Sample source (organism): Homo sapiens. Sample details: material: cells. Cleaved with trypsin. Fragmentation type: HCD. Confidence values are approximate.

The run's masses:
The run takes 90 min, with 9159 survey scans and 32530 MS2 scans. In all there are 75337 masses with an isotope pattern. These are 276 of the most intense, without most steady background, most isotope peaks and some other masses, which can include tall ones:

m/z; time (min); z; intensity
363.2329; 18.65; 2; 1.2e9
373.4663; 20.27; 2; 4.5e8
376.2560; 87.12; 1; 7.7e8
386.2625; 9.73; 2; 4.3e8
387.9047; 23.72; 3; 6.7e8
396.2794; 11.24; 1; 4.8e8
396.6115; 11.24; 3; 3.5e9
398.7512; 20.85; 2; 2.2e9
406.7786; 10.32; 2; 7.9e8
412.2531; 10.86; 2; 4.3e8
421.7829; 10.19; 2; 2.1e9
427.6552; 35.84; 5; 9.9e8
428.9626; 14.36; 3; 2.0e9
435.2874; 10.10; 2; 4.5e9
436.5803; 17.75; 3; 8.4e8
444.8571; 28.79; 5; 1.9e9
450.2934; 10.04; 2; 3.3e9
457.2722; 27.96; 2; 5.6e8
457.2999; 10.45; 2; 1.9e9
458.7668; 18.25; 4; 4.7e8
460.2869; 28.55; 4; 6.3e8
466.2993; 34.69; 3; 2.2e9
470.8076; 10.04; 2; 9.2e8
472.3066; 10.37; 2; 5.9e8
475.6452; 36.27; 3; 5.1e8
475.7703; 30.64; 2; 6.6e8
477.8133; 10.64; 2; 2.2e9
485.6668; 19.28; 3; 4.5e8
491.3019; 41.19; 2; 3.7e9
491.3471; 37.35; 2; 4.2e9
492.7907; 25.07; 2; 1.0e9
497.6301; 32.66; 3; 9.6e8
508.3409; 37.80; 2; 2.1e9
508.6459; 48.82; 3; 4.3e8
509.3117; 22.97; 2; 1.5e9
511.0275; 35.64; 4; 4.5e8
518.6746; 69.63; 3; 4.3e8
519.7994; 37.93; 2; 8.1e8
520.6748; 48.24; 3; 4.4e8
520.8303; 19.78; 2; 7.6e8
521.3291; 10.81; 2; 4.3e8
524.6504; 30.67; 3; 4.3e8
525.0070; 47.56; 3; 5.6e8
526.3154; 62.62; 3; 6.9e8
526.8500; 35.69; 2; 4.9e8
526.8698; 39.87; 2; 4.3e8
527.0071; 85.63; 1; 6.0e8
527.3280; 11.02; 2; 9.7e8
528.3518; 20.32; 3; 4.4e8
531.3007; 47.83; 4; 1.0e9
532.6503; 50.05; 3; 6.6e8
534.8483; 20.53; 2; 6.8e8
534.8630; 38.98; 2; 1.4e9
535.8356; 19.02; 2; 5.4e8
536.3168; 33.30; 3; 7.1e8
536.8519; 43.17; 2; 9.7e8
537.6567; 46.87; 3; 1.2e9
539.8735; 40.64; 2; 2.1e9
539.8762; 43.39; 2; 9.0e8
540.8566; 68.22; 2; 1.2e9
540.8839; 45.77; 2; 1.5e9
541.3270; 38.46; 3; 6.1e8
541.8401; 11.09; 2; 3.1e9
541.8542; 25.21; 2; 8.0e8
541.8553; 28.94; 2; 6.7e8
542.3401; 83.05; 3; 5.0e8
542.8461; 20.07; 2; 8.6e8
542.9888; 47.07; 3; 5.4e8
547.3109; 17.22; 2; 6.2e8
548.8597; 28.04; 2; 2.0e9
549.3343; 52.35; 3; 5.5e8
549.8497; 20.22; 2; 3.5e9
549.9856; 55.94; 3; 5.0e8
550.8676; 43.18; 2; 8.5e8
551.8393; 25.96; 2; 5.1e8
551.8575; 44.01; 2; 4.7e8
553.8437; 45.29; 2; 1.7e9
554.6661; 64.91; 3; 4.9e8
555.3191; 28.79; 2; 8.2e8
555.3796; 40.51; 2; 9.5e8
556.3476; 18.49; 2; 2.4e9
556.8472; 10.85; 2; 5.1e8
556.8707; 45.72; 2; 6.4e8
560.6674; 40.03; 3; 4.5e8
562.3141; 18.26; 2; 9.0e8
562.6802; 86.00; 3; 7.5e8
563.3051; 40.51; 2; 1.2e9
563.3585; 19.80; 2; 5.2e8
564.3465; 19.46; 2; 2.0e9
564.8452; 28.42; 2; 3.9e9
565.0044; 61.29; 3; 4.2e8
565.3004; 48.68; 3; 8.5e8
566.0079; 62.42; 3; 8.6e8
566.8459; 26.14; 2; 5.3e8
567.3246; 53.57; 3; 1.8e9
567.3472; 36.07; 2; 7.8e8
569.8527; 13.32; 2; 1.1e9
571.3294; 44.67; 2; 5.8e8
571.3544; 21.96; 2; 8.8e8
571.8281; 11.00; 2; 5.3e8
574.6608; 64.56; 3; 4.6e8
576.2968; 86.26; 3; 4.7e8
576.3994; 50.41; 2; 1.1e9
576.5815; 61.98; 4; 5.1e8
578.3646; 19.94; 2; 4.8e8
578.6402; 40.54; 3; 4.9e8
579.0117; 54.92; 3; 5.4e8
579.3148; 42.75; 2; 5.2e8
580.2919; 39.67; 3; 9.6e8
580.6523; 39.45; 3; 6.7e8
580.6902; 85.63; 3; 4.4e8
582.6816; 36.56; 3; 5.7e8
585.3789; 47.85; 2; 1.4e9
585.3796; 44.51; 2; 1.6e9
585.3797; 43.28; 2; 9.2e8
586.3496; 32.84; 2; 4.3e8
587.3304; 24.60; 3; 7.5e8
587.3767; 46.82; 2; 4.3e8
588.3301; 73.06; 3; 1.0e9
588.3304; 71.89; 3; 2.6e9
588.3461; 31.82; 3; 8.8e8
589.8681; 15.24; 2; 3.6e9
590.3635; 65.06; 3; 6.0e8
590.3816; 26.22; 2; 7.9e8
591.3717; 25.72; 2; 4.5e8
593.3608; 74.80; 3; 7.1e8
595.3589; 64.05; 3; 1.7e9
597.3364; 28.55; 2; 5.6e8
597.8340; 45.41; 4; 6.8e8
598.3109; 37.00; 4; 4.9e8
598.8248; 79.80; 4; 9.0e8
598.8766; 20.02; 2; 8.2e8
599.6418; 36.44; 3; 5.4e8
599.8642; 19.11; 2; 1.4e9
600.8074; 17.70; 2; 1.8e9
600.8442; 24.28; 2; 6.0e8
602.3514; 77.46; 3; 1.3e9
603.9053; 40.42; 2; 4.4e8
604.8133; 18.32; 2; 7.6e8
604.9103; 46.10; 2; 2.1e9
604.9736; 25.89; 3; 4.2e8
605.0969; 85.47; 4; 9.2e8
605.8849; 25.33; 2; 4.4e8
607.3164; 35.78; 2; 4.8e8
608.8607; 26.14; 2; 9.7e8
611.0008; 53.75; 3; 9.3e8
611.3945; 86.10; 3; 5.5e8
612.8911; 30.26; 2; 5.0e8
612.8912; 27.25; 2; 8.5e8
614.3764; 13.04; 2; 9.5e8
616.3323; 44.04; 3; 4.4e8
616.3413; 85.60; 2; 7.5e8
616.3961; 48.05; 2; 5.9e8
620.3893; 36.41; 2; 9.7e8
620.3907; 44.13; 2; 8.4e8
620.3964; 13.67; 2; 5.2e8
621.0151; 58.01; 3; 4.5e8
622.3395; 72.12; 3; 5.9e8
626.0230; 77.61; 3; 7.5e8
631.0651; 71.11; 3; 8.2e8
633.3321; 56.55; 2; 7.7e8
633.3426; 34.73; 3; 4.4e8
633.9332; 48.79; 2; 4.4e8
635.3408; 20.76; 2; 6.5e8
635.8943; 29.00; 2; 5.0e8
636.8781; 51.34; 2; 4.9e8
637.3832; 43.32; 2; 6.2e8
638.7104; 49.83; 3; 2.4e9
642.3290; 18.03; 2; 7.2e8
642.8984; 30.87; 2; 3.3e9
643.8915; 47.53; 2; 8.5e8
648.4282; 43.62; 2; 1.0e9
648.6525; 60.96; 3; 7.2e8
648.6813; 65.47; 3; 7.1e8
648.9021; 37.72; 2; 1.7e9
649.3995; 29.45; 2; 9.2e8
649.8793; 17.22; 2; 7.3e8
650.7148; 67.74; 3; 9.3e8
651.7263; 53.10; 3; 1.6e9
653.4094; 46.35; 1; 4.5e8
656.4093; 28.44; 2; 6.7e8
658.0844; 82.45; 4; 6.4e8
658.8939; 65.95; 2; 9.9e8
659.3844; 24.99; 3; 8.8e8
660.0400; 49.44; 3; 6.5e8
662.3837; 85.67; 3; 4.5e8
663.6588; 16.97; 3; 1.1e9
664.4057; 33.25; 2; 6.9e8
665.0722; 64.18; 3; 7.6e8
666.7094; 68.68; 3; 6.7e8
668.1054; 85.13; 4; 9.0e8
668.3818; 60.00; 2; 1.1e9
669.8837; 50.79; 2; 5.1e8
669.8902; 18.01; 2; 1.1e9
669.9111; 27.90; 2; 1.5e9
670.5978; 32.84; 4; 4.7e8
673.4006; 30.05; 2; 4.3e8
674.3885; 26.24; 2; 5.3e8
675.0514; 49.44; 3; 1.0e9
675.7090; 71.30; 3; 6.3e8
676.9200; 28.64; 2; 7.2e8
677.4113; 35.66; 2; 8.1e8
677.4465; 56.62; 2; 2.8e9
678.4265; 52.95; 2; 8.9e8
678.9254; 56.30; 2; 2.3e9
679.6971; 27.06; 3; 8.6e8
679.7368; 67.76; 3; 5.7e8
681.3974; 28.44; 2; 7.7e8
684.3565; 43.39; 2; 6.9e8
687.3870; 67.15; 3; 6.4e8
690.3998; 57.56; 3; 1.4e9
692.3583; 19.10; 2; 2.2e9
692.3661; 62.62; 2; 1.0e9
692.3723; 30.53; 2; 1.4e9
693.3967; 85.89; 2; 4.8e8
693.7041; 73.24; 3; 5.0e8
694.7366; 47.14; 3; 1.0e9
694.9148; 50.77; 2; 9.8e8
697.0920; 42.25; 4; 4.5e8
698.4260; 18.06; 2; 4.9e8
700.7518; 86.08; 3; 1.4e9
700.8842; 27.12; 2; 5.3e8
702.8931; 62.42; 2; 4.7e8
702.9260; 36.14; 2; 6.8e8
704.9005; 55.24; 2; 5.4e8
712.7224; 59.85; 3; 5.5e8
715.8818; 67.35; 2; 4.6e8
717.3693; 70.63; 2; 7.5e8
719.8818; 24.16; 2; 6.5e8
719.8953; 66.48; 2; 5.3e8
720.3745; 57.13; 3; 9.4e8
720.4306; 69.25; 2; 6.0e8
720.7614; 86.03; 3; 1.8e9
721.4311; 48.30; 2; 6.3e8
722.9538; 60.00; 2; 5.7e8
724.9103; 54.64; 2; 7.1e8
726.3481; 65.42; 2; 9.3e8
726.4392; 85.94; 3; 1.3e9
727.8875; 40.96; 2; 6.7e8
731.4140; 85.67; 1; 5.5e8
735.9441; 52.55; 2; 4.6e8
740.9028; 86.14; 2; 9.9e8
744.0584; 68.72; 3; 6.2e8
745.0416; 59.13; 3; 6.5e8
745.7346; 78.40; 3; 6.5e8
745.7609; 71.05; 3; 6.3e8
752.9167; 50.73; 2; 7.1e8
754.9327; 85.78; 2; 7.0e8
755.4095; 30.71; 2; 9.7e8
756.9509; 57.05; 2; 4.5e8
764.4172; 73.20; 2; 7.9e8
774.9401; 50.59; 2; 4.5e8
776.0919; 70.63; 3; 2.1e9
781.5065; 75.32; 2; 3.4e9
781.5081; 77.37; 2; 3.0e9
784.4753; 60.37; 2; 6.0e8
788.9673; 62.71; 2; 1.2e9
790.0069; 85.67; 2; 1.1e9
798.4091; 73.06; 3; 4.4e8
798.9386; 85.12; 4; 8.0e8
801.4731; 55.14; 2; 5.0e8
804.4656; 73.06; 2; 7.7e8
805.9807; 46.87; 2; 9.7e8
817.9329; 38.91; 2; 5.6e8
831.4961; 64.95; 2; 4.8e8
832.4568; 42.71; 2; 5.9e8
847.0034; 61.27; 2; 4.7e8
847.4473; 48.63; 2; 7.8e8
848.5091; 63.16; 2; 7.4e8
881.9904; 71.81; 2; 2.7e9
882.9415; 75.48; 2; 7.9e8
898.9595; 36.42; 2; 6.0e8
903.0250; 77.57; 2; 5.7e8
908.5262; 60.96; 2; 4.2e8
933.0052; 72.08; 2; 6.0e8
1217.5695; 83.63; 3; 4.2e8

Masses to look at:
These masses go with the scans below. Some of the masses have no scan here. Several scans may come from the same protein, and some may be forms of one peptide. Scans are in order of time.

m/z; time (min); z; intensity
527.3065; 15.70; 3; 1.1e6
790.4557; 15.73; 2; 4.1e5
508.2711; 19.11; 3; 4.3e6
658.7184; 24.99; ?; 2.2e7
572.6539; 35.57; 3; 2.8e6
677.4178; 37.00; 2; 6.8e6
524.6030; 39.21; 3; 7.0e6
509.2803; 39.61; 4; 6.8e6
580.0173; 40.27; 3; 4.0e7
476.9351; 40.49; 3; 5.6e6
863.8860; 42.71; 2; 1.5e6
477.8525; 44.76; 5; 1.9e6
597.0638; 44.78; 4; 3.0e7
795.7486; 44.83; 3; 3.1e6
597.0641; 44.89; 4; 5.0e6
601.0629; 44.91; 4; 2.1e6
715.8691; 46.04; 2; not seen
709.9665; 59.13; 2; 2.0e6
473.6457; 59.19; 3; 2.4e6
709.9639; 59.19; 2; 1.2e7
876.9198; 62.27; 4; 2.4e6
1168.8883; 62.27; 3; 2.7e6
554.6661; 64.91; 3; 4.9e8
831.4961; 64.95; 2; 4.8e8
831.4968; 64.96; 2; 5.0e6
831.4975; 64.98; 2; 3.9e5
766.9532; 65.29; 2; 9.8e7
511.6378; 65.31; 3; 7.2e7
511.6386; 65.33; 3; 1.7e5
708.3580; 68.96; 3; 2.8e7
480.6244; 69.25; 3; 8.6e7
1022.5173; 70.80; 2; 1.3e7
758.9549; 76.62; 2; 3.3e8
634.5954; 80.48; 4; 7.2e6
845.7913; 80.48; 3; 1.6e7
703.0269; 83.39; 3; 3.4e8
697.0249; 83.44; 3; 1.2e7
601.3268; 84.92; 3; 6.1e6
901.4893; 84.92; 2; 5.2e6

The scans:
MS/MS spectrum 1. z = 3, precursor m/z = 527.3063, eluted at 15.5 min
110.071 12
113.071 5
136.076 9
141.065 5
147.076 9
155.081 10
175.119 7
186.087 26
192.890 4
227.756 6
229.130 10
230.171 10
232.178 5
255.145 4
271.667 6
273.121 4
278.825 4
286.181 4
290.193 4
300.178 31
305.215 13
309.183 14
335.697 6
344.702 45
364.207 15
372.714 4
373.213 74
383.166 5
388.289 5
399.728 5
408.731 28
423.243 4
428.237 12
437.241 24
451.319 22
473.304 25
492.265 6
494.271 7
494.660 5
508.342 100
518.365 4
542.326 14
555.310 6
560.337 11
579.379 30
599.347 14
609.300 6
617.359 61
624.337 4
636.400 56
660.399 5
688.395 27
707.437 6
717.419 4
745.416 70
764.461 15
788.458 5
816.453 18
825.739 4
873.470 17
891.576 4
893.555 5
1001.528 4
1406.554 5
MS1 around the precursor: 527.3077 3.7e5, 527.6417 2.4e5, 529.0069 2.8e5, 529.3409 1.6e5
What each peak is:
mz,ion
451.319,y1
508.342,y2
579.379,y3
290.193,y3^2+
636.400,y4
707.437,y5
764.461,y6
473.304,b2
560.337,b3
617.359,b4
688.395,b5
745.416,b6
816.453,b7
873.470,b8
1001.528,b10
542.326,b3-H2O
599.347,b4-H2O
660.399,a5
717.419,a6
788.458,a7
186.087,GAG internal
273.121,SGAG internal
305.215,cleaved tag
Peptide: (tmtpro)-PASGAGAGAGAGK(tmtpro)
Assignment confidence: very strong, 99%

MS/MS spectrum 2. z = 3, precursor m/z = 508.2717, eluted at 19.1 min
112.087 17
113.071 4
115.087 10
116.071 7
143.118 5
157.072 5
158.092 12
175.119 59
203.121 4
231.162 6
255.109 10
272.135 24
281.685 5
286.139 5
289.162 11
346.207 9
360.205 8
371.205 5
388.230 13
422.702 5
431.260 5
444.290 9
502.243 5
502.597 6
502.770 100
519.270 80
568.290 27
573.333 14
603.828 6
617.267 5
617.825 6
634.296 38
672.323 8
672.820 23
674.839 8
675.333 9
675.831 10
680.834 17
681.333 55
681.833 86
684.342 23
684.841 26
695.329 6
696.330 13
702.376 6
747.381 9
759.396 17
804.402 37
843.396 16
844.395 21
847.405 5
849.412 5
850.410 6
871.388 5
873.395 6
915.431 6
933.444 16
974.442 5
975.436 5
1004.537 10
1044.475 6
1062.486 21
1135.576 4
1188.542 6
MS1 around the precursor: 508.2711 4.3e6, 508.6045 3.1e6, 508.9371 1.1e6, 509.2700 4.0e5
What each peak is:
mz,ion
175.119,y1
289.162,y2
388.230,y3
519.270,y4
634.296,y5
747.381,y6
804.402,y7
933.444,y8
1062.486,y9
231.162,b1^2+
360.205,b3^2+
1004.537,b6
502.770,b6^2+
1135.576,b7
568.290,b7^2+
617.825,b8^2+
674.839,b9^2+
158.092,y1-NH3
272.135,y2-NH3
371.205,y3-NH3
502.243,y4-NH3
617.267,y5-NH3
915.431,y8-H2O
1044.475,y9-H2O
573.333,b2-NH3
702.376,b3-NH3
759.396,b4-NH3
502.597,precursor-NH3^3+
286.139,GLD internal
112.087,R-NH3 immonium
Peptide: (tmtpro)-REEGLDMVNR
Assignment confidence: very strong, 99%

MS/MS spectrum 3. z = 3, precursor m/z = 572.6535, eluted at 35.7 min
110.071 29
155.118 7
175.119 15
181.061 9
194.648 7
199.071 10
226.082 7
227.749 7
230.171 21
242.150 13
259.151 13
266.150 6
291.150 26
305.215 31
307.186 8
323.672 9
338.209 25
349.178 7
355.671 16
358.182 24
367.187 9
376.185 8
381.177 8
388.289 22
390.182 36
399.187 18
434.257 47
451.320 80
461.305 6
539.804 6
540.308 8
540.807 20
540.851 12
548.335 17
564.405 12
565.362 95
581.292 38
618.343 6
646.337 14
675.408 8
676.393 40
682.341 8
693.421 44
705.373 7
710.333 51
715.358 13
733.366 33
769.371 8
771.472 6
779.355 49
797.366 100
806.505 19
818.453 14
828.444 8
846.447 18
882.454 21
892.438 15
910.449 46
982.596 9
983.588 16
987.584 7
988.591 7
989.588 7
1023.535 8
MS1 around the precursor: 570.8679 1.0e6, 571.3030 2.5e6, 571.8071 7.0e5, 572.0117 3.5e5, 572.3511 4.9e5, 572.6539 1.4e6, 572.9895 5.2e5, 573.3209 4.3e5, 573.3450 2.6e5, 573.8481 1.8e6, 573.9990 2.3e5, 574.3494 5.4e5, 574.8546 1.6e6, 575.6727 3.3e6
What each peak is:
mz,ion
451.320,y1
565.362,y2
693.421,y3
806.505,y4
434.257,b1
581.292,b2
710.333,b3
797.366,b4
910.449,b5
1023.535,b6
548.335,y2-NH3
675.408,y3-H2O
676.393,y3-NH3
989.588,y6-NH3
646.337,b3-CH4SO
733.366,b4-CH4SO
779.355,b4-H2O
846.447,b5-CH4SO
892.438,b5-H2O
682.341,a3
769.371,a4
882.454,a5
242.150,LQ internal
305.215,cleaved tag
Peptide: (tmtpro)-EM(ox)ESILQNK(tmtpro)
Assignment confidence: very strong, 99%

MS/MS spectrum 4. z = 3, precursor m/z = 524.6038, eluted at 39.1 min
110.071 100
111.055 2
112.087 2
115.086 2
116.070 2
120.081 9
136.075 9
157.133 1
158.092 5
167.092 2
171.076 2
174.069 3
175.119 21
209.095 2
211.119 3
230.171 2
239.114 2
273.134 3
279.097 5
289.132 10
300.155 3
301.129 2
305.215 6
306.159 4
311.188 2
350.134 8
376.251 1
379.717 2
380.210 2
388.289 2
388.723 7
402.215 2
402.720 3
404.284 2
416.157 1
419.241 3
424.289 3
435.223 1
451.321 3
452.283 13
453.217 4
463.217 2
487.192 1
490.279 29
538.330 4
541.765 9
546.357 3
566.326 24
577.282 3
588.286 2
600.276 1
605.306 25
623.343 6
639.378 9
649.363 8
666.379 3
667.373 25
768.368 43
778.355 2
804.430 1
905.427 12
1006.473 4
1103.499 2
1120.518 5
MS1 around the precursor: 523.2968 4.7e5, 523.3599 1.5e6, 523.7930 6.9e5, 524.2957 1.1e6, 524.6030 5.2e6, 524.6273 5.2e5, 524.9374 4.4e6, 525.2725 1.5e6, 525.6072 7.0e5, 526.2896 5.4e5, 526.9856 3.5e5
What each peak is:
mz,ion
175.119,y1
306.159,y2
419.241,y3
490.279,y4
605.306,y5
768.368,y6
905.427,y7
453.217,y7^2+
1006.473,y8
1120.518,y9
452.283,b1
566.326,b2
667.373,b3
804.430,b4
402.720,b4^2+
541.765,b6^2+
577.282,b7^2+
158.092,y1-NH3
289.132,y2-NH3
402.215,y3-NH3
588.286,y5-NH3
1103.499,y9-NH3
649.363,b3-H2O
424.289,a1
538.330,a2
639.378,a3
211.119,TH-CO internal
239.114,TH internal
273.134,HY-CO internal
279.097,YD internal
300.155,DAI internal
301.129,HY internal
350.134,YDA internal
416.157,HYD internal
463.217,YDAI internal
487.192,HYDA internal
110.071,H immonium
112.087,R-NH3 immonium
120.081,F immonium
136.075,Y immonium
305.215,cleaved tag
Peptide: (tmtpro)-FNTHYDAIMR
Assignment confidence: very strong, 99%

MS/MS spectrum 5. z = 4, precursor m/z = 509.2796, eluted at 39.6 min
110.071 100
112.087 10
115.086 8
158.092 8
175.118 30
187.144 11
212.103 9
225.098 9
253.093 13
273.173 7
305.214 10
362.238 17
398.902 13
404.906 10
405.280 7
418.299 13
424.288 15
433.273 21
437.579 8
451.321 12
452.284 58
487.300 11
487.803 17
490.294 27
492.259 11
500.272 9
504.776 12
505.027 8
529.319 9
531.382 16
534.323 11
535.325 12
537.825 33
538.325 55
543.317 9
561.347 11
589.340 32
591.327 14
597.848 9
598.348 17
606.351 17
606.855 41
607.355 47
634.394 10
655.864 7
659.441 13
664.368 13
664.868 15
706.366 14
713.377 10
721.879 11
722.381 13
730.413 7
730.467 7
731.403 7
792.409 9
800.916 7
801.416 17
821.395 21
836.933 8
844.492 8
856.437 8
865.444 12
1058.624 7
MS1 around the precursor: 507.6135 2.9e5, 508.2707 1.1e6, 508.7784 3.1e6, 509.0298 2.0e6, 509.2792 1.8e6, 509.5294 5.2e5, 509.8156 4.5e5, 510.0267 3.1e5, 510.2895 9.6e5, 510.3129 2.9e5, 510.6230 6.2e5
What each peak is:
mz,ion
175.118,y1
492.259,y4
591.327,y5
487.300,y8^2+
537.825,y9^2+
606.351,y10^2+
362.238,b1
433.273,b2
490.294,b3
706.366,b5
821.395,b6
158.092,y1-NH3
597.848,y10-NH3^2+
405.280,a2
110.071,H immonium
112.087,R-NH3 immonium
305.214,cleaved tag
487.803,y8^2+ M+1
538.325,y9^2+ M+1
598.348,y10-NH3^2+ M+1
606.855,y10^2+ M+1
607.355,y10^2+ M+2
Peptide: (tmtpro)-GAGTDDHTLIRVMVSR with an M+2 precursor
Assignment confidence: very strong, 99%

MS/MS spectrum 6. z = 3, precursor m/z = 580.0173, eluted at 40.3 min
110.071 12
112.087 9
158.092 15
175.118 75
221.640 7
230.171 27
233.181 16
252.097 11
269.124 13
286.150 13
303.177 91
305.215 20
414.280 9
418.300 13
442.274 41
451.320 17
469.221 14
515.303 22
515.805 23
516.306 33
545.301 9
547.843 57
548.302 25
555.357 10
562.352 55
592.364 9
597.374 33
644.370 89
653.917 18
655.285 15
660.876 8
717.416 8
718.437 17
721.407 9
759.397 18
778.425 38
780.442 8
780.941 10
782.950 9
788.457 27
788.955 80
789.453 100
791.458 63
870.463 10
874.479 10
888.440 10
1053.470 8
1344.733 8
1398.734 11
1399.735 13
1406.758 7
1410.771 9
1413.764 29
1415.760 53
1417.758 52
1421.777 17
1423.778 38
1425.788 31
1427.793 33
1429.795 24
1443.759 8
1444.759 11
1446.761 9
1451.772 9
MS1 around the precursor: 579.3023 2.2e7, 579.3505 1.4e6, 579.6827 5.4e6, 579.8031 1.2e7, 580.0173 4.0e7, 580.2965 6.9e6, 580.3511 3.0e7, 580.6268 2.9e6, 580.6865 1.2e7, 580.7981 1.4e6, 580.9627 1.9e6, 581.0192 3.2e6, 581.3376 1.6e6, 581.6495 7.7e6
What each peak is:
mz,ion
175.118,y1
303.177,y2
545.301,y4
644.370,y5
759.397,y6
888.440,y7
660.876,y8^2+
418.300,b1
547.843,b4^2+
597.374,b5^2+
653.917,b6^2+
718.437,b7^2+
158.092,y1-NH3
286.150,y2-NH3
112.087,R-NH3 immonium
305.215,cleaved tag
Peptide: (tmtpro)-LK(tmtpro)EDVLEQR
Assignment confidence: very strong, 99%

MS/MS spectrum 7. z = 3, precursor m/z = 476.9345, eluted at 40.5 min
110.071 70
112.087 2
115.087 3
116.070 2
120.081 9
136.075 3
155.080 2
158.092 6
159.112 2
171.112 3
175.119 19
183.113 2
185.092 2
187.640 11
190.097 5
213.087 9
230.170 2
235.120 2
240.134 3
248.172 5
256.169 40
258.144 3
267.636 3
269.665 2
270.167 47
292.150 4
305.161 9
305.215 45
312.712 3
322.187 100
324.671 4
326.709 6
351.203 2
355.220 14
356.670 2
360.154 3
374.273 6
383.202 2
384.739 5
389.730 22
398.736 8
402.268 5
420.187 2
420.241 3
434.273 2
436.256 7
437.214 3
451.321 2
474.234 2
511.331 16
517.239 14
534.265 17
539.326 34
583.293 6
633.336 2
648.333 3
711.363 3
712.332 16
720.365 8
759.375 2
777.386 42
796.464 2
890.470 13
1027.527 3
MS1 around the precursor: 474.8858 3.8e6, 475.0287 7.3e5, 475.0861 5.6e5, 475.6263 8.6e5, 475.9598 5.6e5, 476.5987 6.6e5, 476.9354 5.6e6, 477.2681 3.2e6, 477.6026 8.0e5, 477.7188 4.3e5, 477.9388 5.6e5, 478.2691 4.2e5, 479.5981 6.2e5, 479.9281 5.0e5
What each peak is:
mz,ion
175.119,y1
322.187,y2
437.214,y3
534.265,y4
267.636,y4^2+
633.336,y5
720.365,y6
777.386,y7
890.470,y8
1027.527,y9
402.268,b1
539.326,b2
270.167,b2^2+
326.709,b3^2+
355.220,b4^2+
796.464,b5
398.736,b5^2+
158.092,y1-NH3
305.161,y2-NH3
420.187,y3-NH3
517.239,y4-NH3
759.375,y7-H2O
389.730,b5-H2O^2+
374.273,a1
511.331,a2
171.112,LG internal
185.092,PD-CO internal
213.087,PD internal
240.134,LGS-H2O internal
258.144,LGS internal
360.154,PDF internal
110.071,H immonium
112.087,R-NH3 immonium
120.081,F immonium
305.215,cleaved tag
Peptide: (tmtpro)-PHLGSVPDFR
Assignment confidence: strong, 90%

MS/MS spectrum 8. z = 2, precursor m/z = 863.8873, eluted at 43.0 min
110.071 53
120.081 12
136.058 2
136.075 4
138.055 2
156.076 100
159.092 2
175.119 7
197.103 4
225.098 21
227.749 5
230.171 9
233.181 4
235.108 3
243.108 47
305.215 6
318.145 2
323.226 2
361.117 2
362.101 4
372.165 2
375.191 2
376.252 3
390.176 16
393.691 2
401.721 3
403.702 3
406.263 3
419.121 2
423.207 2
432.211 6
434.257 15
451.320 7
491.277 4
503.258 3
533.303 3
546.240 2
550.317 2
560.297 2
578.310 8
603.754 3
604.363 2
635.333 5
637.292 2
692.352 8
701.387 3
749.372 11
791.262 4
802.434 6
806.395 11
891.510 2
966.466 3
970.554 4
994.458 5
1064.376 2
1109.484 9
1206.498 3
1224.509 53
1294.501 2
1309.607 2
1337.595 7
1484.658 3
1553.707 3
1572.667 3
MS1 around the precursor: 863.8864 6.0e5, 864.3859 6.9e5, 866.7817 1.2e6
What each peak is:
mz,ion
156.076,y1
243.108,y2
390.176,y3
503.258,y4
434.257,b1
491.277,b2
578.310,b3
635.333,b4
692.352,b5
749.372,b6
806.395,b7
994.458,b9
1109.484,b10
1224.509,b11
1337.595,b12
1484.658,b13
225.098,y2-H2O
372.165,y3-H2O
560.297,b3-H2O
1206.498,b11-H2O
406.263,a1
550.317,a3
966.466,a9
1309.607,a12
235.108,FS internal
361.117,GGMD internal
362.101,MDD internal
419.121,GMDD internal
110.071,H immonium
120.081,F immonium
305.215,cleaved tag
Peptide: (tmtpro)-EGSGGGGGMDDIFSH
Assignment confidence: very strong, 99%

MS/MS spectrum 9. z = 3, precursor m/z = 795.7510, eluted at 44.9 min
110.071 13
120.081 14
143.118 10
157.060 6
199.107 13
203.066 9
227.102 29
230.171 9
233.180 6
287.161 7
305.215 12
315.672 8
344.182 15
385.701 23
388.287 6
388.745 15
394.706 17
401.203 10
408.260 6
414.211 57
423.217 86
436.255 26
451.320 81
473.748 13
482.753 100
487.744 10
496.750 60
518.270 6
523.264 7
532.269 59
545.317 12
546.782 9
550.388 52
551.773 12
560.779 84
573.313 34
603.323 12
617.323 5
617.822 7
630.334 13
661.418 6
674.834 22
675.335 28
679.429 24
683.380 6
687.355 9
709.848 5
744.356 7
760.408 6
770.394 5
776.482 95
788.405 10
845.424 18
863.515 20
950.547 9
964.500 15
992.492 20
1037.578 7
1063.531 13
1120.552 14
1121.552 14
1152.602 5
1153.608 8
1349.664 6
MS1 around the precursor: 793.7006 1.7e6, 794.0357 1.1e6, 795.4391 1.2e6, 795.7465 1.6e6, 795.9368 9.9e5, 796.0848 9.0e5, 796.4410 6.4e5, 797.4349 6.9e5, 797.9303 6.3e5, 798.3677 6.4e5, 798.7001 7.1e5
What each peak is:
mz,ion
451.320,y1
550.388,y2
679.429,y3
776.482,y4
388.745,y4^2+
863.515,y5
950.547,y6
1037.578,y7
1152.602,y8
436.255,b1
573.313,b2
287.161,b2^2+
630.334,b3
315.672,b3^2+
687.355,b4
344.182,b4^2+
788.405,b5
394.706,b5^2+
845.424,b6
423.217,b6^2+
992.492,b7
496.750,b7^2+
1063.531,b8
532.269,b8^2+
1120.552,b9
560.779,b9^2+
617.323,b10^2+
674.834,b11^2+
661.418,y3-H2O
770.394,b5-H2O
385.701,b5-H2O^2+
414.211,b6-H2O^2+
487.744,b7-H2O^2+
523.264,b8-H2O^2+
551.773,b9-H2O^2+
408.260,a1
545.317,a2
760.408,a5
964.500,a7
199.107,PE-CO internal
203.066,DS internal
227.102,PE internal
110.071,H immonium
120.081,F immonium
305.215,cleaved tag
617.822,b10^2+ M+1
675.335,b11^2+ M+1
1121.552,b9 M+1
Peptide: (tmtpro)-MHGGTGFAGIDSSSPEVK(tmtpro)
Assignment confidence: very strong, 99%

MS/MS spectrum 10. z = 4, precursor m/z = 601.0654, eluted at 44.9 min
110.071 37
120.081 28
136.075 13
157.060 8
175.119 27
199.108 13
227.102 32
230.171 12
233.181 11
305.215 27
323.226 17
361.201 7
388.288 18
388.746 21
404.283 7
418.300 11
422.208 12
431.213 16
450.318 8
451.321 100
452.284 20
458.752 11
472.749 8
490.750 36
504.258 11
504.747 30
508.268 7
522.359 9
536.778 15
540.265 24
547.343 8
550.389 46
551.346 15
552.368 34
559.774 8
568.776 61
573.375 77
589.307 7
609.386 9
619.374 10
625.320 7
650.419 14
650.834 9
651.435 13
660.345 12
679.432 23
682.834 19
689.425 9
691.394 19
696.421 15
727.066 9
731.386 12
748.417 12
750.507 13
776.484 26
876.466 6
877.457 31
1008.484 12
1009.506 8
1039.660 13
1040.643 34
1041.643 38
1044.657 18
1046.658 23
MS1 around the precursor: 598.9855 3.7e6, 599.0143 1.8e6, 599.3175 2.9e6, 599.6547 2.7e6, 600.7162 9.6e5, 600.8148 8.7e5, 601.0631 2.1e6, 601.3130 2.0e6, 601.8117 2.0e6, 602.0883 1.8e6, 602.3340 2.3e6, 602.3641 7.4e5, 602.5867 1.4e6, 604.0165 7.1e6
Compared with scan 9, the neutral mass is about 16.00 Da heavier. Shared peaks include that scan's y1, y2, y3, y4 and y4^2+. Shifted by that mass, divided by the ion's charge: that scan's b2 to 589.307, b6^2+ to 431.213, b7 to 1008.484, b7^2+ to 504.747, b8^2+ to 540.265.
What each peak is:
mz,ion
451.321,y1
550.389,y2
679.432,y3
776.484,y4
388.746,y4^2+
589.307,b2
431.213,b6^2+
1008.484,b7
504.747,b7^2+
540.265,b8^2+
568.776,b9^2+
625.320,b10^2+
682.834,b11^2+
422.208,b6-H2O^2+
559.774,b9-H2O^2+
110.071,H immonium
120.081,F immonium
305.215,cleaved tag
Peptide: (tmtpro)-M(ox)HGGTGFAGIDSSSPEVK(tmtpro)
Assignment confidence: very strong, 98%

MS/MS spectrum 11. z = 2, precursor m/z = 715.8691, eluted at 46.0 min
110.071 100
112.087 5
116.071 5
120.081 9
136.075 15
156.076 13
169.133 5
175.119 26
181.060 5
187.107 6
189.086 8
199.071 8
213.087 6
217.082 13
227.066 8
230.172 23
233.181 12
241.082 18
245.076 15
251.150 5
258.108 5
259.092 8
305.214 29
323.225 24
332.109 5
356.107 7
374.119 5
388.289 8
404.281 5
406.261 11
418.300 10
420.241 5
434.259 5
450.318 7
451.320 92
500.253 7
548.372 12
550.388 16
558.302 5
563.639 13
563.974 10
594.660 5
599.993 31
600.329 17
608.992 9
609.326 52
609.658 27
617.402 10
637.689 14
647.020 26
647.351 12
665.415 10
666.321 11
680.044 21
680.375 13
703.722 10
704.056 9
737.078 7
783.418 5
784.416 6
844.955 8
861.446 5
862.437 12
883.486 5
What each peak is: -
Peptide: none found

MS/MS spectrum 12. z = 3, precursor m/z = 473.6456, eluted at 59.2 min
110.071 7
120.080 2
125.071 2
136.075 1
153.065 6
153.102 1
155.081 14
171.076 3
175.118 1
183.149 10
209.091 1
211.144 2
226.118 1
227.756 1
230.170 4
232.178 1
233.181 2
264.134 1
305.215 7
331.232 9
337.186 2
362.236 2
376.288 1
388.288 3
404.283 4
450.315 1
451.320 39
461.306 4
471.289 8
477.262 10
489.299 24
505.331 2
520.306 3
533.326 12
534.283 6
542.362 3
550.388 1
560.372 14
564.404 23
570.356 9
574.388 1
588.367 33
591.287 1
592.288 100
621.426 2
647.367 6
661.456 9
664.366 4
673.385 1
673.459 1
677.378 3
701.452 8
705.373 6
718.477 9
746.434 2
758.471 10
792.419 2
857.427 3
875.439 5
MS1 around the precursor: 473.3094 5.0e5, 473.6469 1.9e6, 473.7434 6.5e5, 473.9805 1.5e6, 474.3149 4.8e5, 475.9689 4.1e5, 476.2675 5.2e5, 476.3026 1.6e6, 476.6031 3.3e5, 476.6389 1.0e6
What each peak is:
mz,ion
451.320,y1
564.404,y2
661.456,y3
331.232,y3^2+
718.477,y4
489.299,b2
588.367,b3
701.452,b4
758.471,b5
471.289,b2-H2O
570.356,b3-H2O
461.306,a2
560.372,a3
673.459,a4
155.081,GP internal
183.149,PL-CO internal
211.144,PL internal
305.215,cleaved tag
Peptide: (tmtpro)-PSVLGPLK(tmtpro)
Assignment confidence: very strong, 99%

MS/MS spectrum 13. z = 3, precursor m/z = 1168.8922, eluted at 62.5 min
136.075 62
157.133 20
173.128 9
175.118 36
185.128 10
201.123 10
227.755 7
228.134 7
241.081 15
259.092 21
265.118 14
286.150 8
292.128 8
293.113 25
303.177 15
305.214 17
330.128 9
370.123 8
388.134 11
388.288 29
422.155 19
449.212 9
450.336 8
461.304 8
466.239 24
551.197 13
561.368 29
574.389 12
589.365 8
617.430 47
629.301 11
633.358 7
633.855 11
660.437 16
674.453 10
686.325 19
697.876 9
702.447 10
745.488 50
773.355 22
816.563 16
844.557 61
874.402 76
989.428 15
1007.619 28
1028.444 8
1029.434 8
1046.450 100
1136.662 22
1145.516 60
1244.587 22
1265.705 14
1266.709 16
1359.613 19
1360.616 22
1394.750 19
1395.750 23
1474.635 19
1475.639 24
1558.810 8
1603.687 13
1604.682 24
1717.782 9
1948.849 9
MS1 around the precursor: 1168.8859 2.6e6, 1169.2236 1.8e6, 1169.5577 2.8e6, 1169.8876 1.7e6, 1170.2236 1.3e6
What each peak is:
mz,ion
175.118,y1
303.177,y2
466.239,y3
629.301,y4
686.325,y5
773.355,y6
874.402,y7
989.428,y8
1046.450,y9
1145.516,y10
1244.587,y11
1359.613,y12
1474.635,y13
1603.687,y14
185.128,b2
617.430,b3
745.488,b4
844.557,b5
1007.619,b6
1136.662,b7
1265.705,b8
633.358,b8^2+
1394.750,b9
697.876,b9^2+
286.150,y2-NH3
449.212,y3-NH3
1028.444,y9-H2O
157.133,a2
816.563,a5
173.128,SL-CO internal
201.123,SL internal
228.134,QV internal
241.081,EE-H2O internal
259.092,EE internal
265.118,YE-CO internal
292.128,YQ internal
293.113,YE internal
330.128,DDV internal
370.123,EEE-H2O internal
388.134,EEE internal
422.155,YEE internal
551.197,YEEE internal
561.368,K(tmtpro)Q internal
660.437,K(tmtpro)QV internal
674.453,IK(tmtpro)Q internal
136.075,Y immonium
305.214,cleaved tag
633.855,b8^2+ M+1
1266.709,b8 M+1
1360.616,y12 M+1
1395.750,b9 M+1
1475.639,y13 M+1
1604.682,y14 M+1
Peptide: AIK(tmtpro)QVYEEEYGSSLEDDVVGDTSGYYQR
Assignment confidence: very strong, 99%

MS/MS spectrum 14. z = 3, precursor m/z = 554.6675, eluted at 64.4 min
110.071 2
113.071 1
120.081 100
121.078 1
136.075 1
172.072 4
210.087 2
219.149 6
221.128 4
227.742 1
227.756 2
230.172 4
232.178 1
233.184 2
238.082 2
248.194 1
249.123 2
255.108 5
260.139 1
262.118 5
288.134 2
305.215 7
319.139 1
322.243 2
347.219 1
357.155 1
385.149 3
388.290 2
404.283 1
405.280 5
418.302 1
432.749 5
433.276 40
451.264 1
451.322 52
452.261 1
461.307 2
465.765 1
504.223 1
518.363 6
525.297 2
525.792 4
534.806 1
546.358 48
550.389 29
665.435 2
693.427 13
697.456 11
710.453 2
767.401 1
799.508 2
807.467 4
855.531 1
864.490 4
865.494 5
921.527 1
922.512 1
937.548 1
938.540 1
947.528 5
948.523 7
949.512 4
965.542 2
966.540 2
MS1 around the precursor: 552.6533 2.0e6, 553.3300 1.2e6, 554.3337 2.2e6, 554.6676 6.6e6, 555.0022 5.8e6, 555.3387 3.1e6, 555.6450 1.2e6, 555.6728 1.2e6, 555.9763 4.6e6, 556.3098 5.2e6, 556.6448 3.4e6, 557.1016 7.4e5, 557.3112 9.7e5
What each peak is:
mz,ion
451.322,y1
550.389,y2
697.456,y3
855.531,y5
433.276,b1
546.358,b2
693.427,b3
807.467,b4
864.490,b5
965.542,b6
947.528,b6-H2O
948.523,b6-NH3
405.280,a1
518.363,a2
665.435,a3
937.548,a6
172.072,NG internal
221.128,TF-CO internal
249.123,TF internal
262.118,FN internal
319.139,FNG internal
120.081,F immonium
305.215,cleaved tag
966.540,b6 M+1
Peptide: (tmtpro)-QIFNGTFVK(tmtpro)
Assignment confidence: very strong, 99%

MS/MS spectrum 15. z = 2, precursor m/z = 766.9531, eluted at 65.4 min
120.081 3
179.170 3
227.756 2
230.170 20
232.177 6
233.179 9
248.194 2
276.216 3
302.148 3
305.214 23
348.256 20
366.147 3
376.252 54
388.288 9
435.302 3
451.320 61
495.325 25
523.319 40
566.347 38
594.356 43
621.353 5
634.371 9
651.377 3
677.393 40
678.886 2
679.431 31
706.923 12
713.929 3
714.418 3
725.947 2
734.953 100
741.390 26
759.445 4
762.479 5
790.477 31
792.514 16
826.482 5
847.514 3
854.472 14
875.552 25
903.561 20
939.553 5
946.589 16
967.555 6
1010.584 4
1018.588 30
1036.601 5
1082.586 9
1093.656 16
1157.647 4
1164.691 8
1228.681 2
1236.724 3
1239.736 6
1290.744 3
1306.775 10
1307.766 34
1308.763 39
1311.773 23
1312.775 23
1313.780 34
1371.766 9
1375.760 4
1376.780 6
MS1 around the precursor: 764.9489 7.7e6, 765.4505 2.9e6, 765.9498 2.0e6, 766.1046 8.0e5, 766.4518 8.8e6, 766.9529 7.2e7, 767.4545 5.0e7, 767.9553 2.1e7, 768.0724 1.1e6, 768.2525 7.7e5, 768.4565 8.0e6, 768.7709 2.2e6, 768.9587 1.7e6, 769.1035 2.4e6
What each peak is:
mz,ion
451.320,y1
566.347,y2
679.431,y3
792.514,y4
939.553,y5
1010.584,y6
1157.647,y7
376.252,b1
523.319,b2
594.356,b3
741.390,b4
854.472,b5
967.555,b6
1082.586,b7
875.552,y5-CH4SO
946.589,y6-CH4SO
1093.656,y7-CH4SO
677.393,b4-CH4SO
790.477,b5-CH4SO
903.561,b6-CH4SO
1018.588,b7-CH4SO
348.256,a1
495.325,a2
826.482,a5
734.953,precursor-CH4SO^2+
366.147,FAM(ox) internal
120.081,F immonium
305.214,cleaved tag
Peptide: (tmtpro)-AFAM(ox)IIDK(tmtpro)
Assignment confidence: very strong, 99%

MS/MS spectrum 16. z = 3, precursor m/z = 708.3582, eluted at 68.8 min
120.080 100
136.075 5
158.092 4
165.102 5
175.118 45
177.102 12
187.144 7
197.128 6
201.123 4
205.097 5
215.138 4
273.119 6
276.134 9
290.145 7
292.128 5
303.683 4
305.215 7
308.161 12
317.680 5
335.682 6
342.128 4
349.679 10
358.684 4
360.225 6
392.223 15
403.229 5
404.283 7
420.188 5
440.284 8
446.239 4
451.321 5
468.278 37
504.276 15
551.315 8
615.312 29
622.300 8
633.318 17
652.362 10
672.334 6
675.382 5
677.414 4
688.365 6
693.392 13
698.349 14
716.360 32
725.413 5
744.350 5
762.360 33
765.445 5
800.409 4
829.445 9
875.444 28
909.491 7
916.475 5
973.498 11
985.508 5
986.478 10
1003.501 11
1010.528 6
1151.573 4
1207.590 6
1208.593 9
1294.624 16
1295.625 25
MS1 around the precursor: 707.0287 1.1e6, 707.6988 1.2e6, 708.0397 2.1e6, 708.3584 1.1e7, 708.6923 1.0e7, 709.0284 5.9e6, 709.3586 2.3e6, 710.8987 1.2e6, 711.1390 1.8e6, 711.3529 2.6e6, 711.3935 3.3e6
What each peak is:
mz,ion
175.118,y1
290.145,y2
403.229,y3
504.276,y4
633.318,y5
762.360,y6
875.444,y7
1003.501,y8
1207.590,y10
1294.624,y11
468.278,b1
615.312,b2
716.360,b3
829.445,b4
916.475,b5
973.498,b6
158.092,y1-NH3
273.119,y2-NH3
308.161,y5-H2O^2+
744.350,y6-H2O
986.478,y8-NH3
551.315,b2-CH4SO
652.362,b3-CH4SO
698.349,b3-H2O
765.445,b4-CH4SO
440.284,a1
688.365,a3
177.102,GF-CO internal
187.144,TI-CO internal
197.128,TI-H2O internal
201.123,IS internal
205.097,GF internal
215.138,TI internal
276.134,FQ internal
292.128,SGF internal
420.188,SGFQ internal
446.239,GFQI internal
120.080,F immonium
136.075,Y immonium
305.215,cleaved tag
1208.593,y10 M+1
1295.625,y11 M+1
Peptide: (tmtpro)-YM(ox)TISGFQIEETIDR
Assignment confidence: very strong, 99%

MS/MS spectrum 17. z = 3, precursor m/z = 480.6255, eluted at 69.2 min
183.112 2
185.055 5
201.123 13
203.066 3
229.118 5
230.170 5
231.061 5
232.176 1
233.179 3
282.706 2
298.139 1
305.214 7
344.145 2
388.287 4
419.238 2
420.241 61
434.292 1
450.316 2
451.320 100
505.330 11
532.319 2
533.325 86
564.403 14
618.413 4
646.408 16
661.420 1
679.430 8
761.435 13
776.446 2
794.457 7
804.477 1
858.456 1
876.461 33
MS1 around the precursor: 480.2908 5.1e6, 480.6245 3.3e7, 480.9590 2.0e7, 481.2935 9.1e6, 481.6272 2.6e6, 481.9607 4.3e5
What each peak is:
mz,ion
451.320,y1
564.403,y2
282.706,y2^2+
679.430,y3
794.457,y4
420.241,b1
533.325,b2
646.408,b3
761.435,b4
876.461,b5
434.292,y1-NH3
661.420,y3-H2O
776.446,y4-H2O
858.456,b5-H2O
505.330,a2
618.413,a3
201.123,LD-CO internal
203.066,DD-CO internal
229.118,LD internal
231.061,DD internal
344.145,LDD internal
305.214,cleaved tag
Peptide: (tmtpro)-DLLDDLK(tmtpro)
Assignment confidence: weak, 60%
Alternatives: (tmtpro)-DLIDDLK(tmtpro), very weak, 35%

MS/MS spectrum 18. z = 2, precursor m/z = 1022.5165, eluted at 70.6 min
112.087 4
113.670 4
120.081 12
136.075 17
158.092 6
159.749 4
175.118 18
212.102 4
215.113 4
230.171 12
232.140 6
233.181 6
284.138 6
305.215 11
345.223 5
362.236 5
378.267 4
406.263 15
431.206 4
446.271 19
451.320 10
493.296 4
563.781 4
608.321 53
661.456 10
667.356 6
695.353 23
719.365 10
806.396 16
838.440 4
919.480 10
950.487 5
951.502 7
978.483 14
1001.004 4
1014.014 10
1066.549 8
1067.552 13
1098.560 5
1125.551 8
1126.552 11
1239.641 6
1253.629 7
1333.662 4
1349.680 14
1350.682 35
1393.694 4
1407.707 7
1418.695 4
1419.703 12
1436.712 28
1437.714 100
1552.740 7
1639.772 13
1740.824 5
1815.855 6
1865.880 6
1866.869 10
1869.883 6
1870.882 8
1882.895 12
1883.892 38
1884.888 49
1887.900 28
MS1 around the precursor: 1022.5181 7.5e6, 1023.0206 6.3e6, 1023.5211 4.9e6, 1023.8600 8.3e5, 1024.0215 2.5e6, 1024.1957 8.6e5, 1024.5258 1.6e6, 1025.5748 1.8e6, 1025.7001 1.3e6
What each peak is:
mz,ion
175.118,y1
232.140,y2
345.223,y3
446.271,y4
719.365,y7
806.396,y8
919.480,y9
1066.549,y10
1349.680,y12
1436.712,y13
406.263,b1
493.296,b2
608.321,b3
695.353,b4
978.483,b6
1125.551,b7
158.092,y1-NH3
215.113,y2-NH3
1418.695,y13-H2O
378.267,a1
667.356,a4
950.487,a6
431.206,PWF internal
112.087,R-NH3 immonium
120.081,F immonium
305.215,cleaved tag
1126.552,b7 M+1
Peptide: (tmtpro)-TSDSPWFLSGSETLGR
Assignment confidence: very strong, 99%

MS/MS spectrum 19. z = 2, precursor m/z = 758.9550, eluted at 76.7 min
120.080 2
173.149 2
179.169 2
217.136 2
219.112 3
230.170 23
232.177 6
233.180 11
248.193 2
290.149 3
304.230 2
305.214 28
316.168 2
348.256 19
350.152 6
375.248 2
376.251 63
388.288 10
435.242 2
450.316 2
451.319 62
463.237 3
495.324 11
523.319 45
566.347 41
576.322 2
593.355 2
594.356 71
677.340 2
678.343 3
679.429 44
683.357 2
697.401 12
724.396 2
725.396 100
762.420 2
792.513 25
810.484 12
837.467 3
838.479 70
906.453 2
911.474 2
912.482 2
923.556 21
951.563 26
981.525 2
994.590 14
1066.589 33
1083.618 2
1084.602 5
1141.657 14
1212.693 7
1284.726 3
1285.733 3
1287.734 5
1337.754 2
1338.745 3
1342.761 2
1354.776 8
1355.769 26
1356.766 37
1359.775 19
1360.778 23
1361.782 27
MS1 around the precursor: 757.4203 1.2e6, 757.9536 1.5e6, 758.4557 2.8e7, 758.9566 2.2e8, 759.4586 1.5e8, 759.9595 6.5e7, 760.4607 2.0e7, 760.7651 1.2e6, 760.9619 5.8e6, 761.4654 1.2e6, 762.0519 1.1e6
Against scan 15, this peptide measures about 16.00 Da lighter. Recurring here: scan 15's b1, b2, b3, y1, y2, y3 and y4. Moved by the same mass: scan 15's b4 to 725.396, b5 to 838.479, b6 to 951.563, b7 to 1066.589, y5 to 923.556.
What each peak is:
mz,ion
451.319,y1
566.347,y2
679.429,y3
792.513,y4
923.556,y5
994.590,y6
1141.657,y7
376.251,b1
523.319,b2
594.356,b3
725.396,b4
838.479,b5
951.563,b6
1066.589,b7
348.256,a1
495.324,a2
697.401,a4
810.484,a5
219.112,FA internal
316.168,AMI internal
350.152,FAM internal
463.237,FAMI internal
120.080,F immonium
305.214,cleaved tag
Peptide: (tmtpro)-AFAMIIDK(tmtpro)
Assignment confidence: very strong, 99%

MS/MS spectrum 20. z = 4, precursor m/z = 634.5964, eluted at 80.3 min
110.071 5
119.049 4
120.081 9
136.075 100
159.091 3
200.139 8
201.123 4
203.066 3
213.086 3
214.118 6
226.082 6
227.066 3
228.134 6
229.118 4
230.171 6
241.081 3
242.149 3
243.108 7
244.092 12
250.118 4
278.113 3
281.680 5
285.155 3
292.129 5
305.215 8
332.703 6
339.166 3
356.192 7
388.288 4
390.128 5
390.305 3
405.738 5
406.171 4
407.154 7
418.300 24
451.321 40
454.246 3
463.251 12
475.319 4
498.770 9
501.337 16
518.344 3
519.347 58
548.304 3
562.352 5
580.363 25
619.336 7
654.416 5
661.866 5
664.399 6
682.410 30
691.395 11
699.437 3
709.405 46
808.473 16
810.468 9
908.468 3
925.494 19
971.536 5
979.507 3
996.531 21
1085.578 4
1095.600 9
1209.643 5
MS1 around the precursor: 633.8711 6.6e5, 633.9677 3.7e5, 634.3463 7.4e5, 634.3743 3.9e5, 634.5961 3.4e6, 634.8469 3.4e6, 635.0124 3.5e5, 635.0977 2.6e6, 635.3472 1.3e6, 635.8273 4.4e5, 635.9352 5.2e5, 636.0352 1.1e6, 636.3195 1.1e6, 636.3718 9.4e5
What each peak is:
mz,ion
451.321,y1
580.363,y2
709.405,y3
808.473,y4
971.536,y5
1085.578,y6
418.300,b1
519.347,b2
682.410,b3
810.468,b4
925.494,b5
996.531,b6
1095.600,b7
1209.643,b8
562.352,y2-H2O
281.680,y2-H2O^2+
691.395,y3-H2O
501.337,b2-H2O
664.399,b3-H2O
908.468,b5-NH3
979.507,b6-NH3
390.305,a1
654.416,a3
200.139,NL-CO internal
201.123,VE-CO internal
214.118,VN internal
228.134,NL internal
229.118,VE internal
242.149,LQ internal
243.108,QN internal
244.092,QD internal
250.118,NY-CO internal
278.113,NY internal
285.155,AVN internal
292.129,YQ internal
356.192,NLQ internal
406.171,QNY internal
407.154,YQD internal
136.075,Y immonium
305.215,cleaved tag
Peptide: (tmtpro)-LTYQDAVNLQNYVEEK(tmtpro)
Assignment confidence: very strong, 99%

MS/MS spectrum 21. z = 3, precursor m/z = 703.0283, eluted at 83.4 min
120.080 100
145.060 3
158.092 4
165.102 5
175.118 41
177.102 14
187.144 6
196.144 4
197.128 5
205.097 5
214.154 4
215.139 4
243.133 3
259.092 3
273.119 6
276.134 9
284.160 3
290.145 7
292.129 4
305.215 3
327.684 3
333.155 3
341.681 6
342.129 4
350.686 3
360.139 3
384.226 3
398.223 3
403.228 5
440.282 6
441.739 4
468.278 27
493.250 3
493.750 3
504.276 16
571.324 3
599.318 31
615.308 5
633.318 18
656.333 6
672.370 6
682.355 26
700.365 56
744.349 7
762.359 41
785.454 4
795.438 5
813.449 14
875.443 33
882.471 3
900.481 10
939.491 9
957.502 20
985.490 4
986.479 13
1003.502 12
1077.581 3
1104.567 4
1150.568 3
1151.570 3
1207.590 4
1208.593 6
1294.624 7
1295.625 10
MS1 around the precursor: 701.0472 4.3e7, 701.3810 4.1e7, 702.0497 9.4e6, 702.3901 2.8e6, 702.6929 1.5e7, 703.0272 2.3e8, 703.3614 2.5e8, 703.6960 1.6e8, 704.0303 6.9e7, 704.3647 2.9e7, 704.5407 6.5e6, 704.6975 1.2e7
Compared with scan 16, this peptide measures about 15.99 Da lighter. Shared peaks include scan 16's y3, y4, y5, y6, y7, y8, y10 and y11. Shifted by that mass: that scan's b2 to 599.318, b3 to 700.365, b4 to 813.449, b5 to 900.481, b6 to 957.502.
What each peak is:
mz,ion
175.118,y1
290.145,y2
403.228,y3
504.276,y4
633.318,y5
762.359,y6
875.443,y7
1003.502,y8
1150.568,y9
1207.590,y10
1294.624,y11
468.278,b1
599.318,b2
700.365,b3
813.449,b4
900.481,b5
957.502,b6
1104.567,b7
158.092,y1-NH3
273.119,y2-NH3
615.308,y5-H2O
744.349,y6-H2O
985.490,y8-H2O
986.479,y8-NH3
493.250,y8-H2O^2+
682.355,b3-H2O
795.438,b4-H2O
882.471,b5-H2O
939.491,b6-H2O
440.282,a1
571.324,a2
672.370,a3
785.454,a4
145.060,SG internal
177.102,GF-CO internal
187.144,TI-CO internal
197.128,TI-H2O internal
205.097,GF internal
215.139,TI internal
243.133,IE internal
259.092,EE internal
276.134,FQ internal
292.129,SGF internal
333.155,GFQ internal
342.129,EET-H2O internal
360.139,EET internal
120.080,F immonium
305.215,cleaved tag
493.750,y8-H2O^2+ M+1
1151.570,y9 M+1
1208.593,y10 M+1
1295.625,y11 M+1
Peptide: (tmtpro)-YMTISGFQIEETIDR
Assignment confidence: very strong, 99%

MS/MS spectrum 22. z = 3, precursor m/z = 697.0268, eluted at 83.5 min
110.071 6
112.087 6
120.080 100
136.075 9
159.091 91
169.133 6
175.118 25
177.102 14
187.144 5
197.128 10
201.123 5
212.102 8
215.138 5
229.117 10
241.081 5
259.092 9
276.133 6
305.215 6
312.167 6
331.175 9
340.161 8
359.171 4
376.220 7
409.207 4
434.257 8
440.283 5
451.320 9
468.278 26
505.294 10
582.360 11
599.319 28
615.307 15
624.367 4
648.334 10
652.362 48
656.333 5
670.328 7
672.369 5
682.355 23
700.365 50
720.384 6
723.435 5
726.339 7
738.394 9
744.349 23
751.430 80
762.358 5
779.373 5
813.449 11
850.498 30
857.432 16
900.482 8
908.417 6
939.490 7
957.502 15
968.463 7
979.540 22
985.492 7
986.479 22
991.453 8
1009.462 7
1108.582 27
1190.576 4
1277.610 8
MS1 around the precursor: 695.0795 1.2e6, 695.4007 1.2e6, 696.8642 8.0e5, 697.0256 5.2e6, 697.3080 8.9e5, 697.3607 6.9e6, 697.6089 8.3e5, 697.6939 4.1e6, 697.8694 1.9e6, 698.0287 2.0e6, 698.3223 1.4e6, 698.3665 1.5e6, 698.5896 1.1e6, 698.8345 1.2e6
What each peak is:
mz,ion
175.118,y1
615.307,y5
744.349,y6
857.432,y7
985.492,y8
468.278,b1
599.319,b2
700.365,b3
813.449,b4
900.482,b5
957.502,b6
726.339,y6-H2O
968.463,y8-NH3
682.355,b3-H2O
939.490,b6-H2O
440.283,a1
672.369,a3
112.087,R-NH3 immonium
120.080,F immonium
136.075,Y immonium
305.215,cleaved tag
Peptide: (tmtpro)-YMTISGFQIEET(-h2o)IDR
Assignment confidence: weak, 45%
Alternatives: (tmtpro)-YMTISGFQIEETID(-h2o)R, very weak, 20%; (tmtpro)-YMTISGFQIEE(-h2o)TIDR, very weak, 15%

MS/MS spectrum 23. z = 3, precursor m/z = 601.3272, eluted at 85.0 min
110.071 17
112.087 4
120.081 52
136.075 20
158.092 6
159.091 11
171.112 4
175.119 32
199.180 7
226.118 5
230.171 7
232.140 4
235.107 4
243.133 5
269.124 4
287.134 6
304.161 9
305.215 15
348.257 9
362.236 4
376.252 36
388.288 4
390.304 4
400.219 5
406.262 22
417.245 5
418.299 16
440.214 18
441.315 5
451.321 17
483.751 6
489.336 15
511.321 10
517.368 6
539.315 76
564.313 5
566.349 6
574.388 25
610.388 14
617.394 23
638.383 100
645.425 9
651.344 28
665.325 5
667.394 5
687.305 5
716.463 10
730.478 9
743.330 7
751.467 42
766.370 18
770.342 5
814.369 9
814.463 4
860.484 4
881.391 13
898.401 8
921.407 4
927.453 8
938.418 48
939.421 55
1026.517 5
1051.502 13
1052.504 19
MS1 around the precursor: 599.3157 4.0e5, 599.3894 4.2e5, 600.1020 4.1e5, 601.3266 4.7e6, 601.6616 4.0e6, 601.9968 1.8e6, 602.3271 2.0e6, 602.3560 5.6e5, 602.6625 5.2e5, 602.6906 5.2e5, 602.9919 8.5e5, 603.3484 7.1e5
What each peak is:
mz,ion
175.119,y1
304.161,y2
417.245,y3
564.313,y4
651.344,y5
766.370,y6
881.391,y7
938.418,y8
1051.502,y9
376.252,b1
539.315,b2
638.383,b3
751.467,b4
158.092,y1-NH3
287.134,y2-NH3
400.219,y3-NH3
348.257,a1
511.321,a2
610.388,a3
171.112,LG internal
235.107,SF internal
243.133,LE internal
112.087,R-NH3 immonium
120.081,F immonium
136.075,Y immonium
305.215,cleaved tag
939.421,y8 M+1
Peptide: (tmtpro)-AYVLLGDDSFLER
Assignment confidence: very strong, 99%

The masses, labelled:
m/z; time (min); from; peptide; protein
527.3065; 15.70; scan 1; (tmtpro)-PASGAGAGAGAGK(tmtpro); RRP9
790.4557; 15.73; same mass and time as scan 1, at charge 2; (tmtpro)-PASGAGAGAGAGK(tmtpro); RRP9
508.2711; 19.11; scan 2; (tmtpro)-REEGLDMVNR; PABIR2 (or a close relative)
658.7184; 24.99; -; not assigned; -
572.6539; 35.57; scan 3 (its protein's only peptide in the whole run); (tmtpro)-EM(ox)ESILQNK(tmtpro); SCRN3 (rests on one peptide)
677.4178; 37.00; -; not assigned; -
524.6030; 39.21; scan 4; (tmtpro)-FNTHYDAIMR; EDEM3
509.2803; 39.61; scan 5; (tmtpro)-GAGTDDHTLIRVMVSR with an M+2 precursor; ANXA5
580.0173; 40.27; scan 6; (tmtpro)-LK(tmtpro)EDVLEQR; RRP9
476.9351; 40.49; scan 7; (tmtpro)-PHLGSVPDFR; -
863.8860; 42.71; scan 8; (tmtpro)-EGSGGGGGMDDIFSH; DNAJA2
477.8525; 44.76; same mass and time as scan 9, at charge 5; (tmtpro)-MHGGTGFAGIDSSSPEVK(tmtpro); PCBP1
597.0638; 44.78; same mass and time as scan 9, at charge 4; (tmtpro)-MHGGTGFAGIDSSSPEVK(tmtpro); PCBP1
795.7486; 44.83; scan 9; (tmtpro)-MHGGTGFAGIDSSSPEVK(tmtpro); PCBP1
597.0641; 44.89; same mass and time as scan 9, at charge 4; (tmtpro)-MHGGTGFAGIDSSSPEVK(tmtpro); PCBP1
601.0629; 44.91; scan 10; (tmtpro)-M(ox)HGGTGFAGIDSSSPEVK(tmtpro); PCBP1
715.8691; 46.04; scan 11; not assigned; -
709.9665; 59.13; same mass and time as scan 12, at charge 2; (tmtpro)-PSVLGPLK(tmtpro); PABIR2 (or a close relative)
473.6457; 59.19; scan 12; (tmtpro)-PSVLGPLK(tmtpro); PABIR2 (or a close relative)
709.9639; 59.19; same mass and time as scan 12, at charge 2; (tmtpro)-PSVLGPLK(tmtpro); PABIR2 (or a close relative)
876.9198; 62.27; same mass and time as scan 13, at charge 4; AIK(tmtpro)QVYEEEYGSSLEDDVVGDTSGYYQR; ANXA5
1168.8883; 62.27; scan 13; AIK(tmtpro)QVYEEEYGSSLEDDVVGDTSGYYQR; ANXA5
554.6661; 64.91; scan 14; (tmtpro)-QIFNGTFVK(tmtpro); RPL7
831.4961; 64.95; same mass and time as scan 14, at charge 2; (tmtpro)-QIFNGTFVK(tmtpro); RPL7
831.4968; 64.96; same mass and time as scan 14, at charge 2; (tmtpro)-QIFNGTFVK(tmtpro); RPL7
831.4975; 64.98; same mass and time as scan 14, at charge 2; (tmtpro)-QIFNGTFVK(tmtpro); RPL7
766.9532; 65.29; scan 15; (tmtpro)-AFAM(ox)IIDK(tmtpro); PCBP1 (or a close relative)
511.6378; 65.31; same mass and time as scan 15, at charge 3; (tmtpro)-AFAM(ox)IIDK(tmtpro); PCBP1 (or a close relative)
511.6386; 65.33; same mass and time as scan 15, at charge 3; (tmtpro)-AFAM(ox)IIDK(tmtpro); PCBP1 (or a close relative)
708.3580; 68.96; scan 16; (tmtpro)-YM(ox)TISGFQIEETIDR; ANXA5
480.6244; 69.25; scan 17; (tmtpro)-DLLDDLK(tmtpro) (I or L uncertain); ANXA5 (or a close relative)
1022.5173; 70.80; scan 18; (tmtpro)-TSDSPWFLSGSETLGR; UBR5
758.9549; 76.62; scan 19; (tmtpro)-AFAMIIDK(tmtpro); PCBP1 (or a close relative)
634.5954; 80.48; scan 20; (tmtpro)-LTYQDAVNLQNYVEEK(tmtpro); UBR5
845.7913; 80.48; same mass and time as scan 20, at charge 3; (tmtpro)-LTYQDAVNLQNYVEEK(tmtpro); UBR5
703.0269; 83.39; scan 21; (tmtpro)-YMTISGFQIEETIDR; ANXA5
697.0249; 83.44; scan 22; (tmtpro)-YMTISGFQIEET(-h2o)IDR (site uncertain); ANXA5
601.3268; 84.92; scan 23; (tmtpro)-AYVLLGDDSFLER; EDEM3
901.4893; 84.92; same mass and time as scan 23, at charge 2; (tmtpro)-AYVLLGDDSFLER; EDEM3

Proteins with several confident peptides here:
- Scans 1 and 6: 2 peptides of U3 small nucleolar RNA-interacting protein 2 (RRP9, O43818). These scans cover residues 13-25 and 112-120 of its 475 residues.
- Scans 2 and 12: 2 peptides of Isoform 3 of PABIR family member 2 (PABIR2, Q7Z309-3). These scans cover residues 78-87 and 177-184 of its 266 residues. Each could also come from a close relative.
- Scans 4 and 23: 2 peptides of ER degradation-enhancing alpha-mannosidase-like protein 3 (EDEM3, Q9BZQ6). These scans cover residues 302-324 of its 932 residues.
- Scans 5, 13, 16, 17, 21 and 22: 4 peptides of Annexin A5 (ANXA5, P08758). These scans cover residues 64-70, 124-151, 213-227 and 261-276 of its 320 residues. 1 of the peptides could also come from a close relative.
- Scans 9, 10, 15 and 19: 2 peptides of Poly(rC)-binding protein 1 (PCBP1, Q15365). These scans cover residues 71-78 and 251-268 of its 356 residues. 1 of the peptides could also come from a close relative.
- Scans 18 and 20: 2 peptides of E3 ubiquitin-protein ligase UBR5 (UBR5, O95071). These scans cover residues 107-122 and 1819-1834 of its 2799 residues.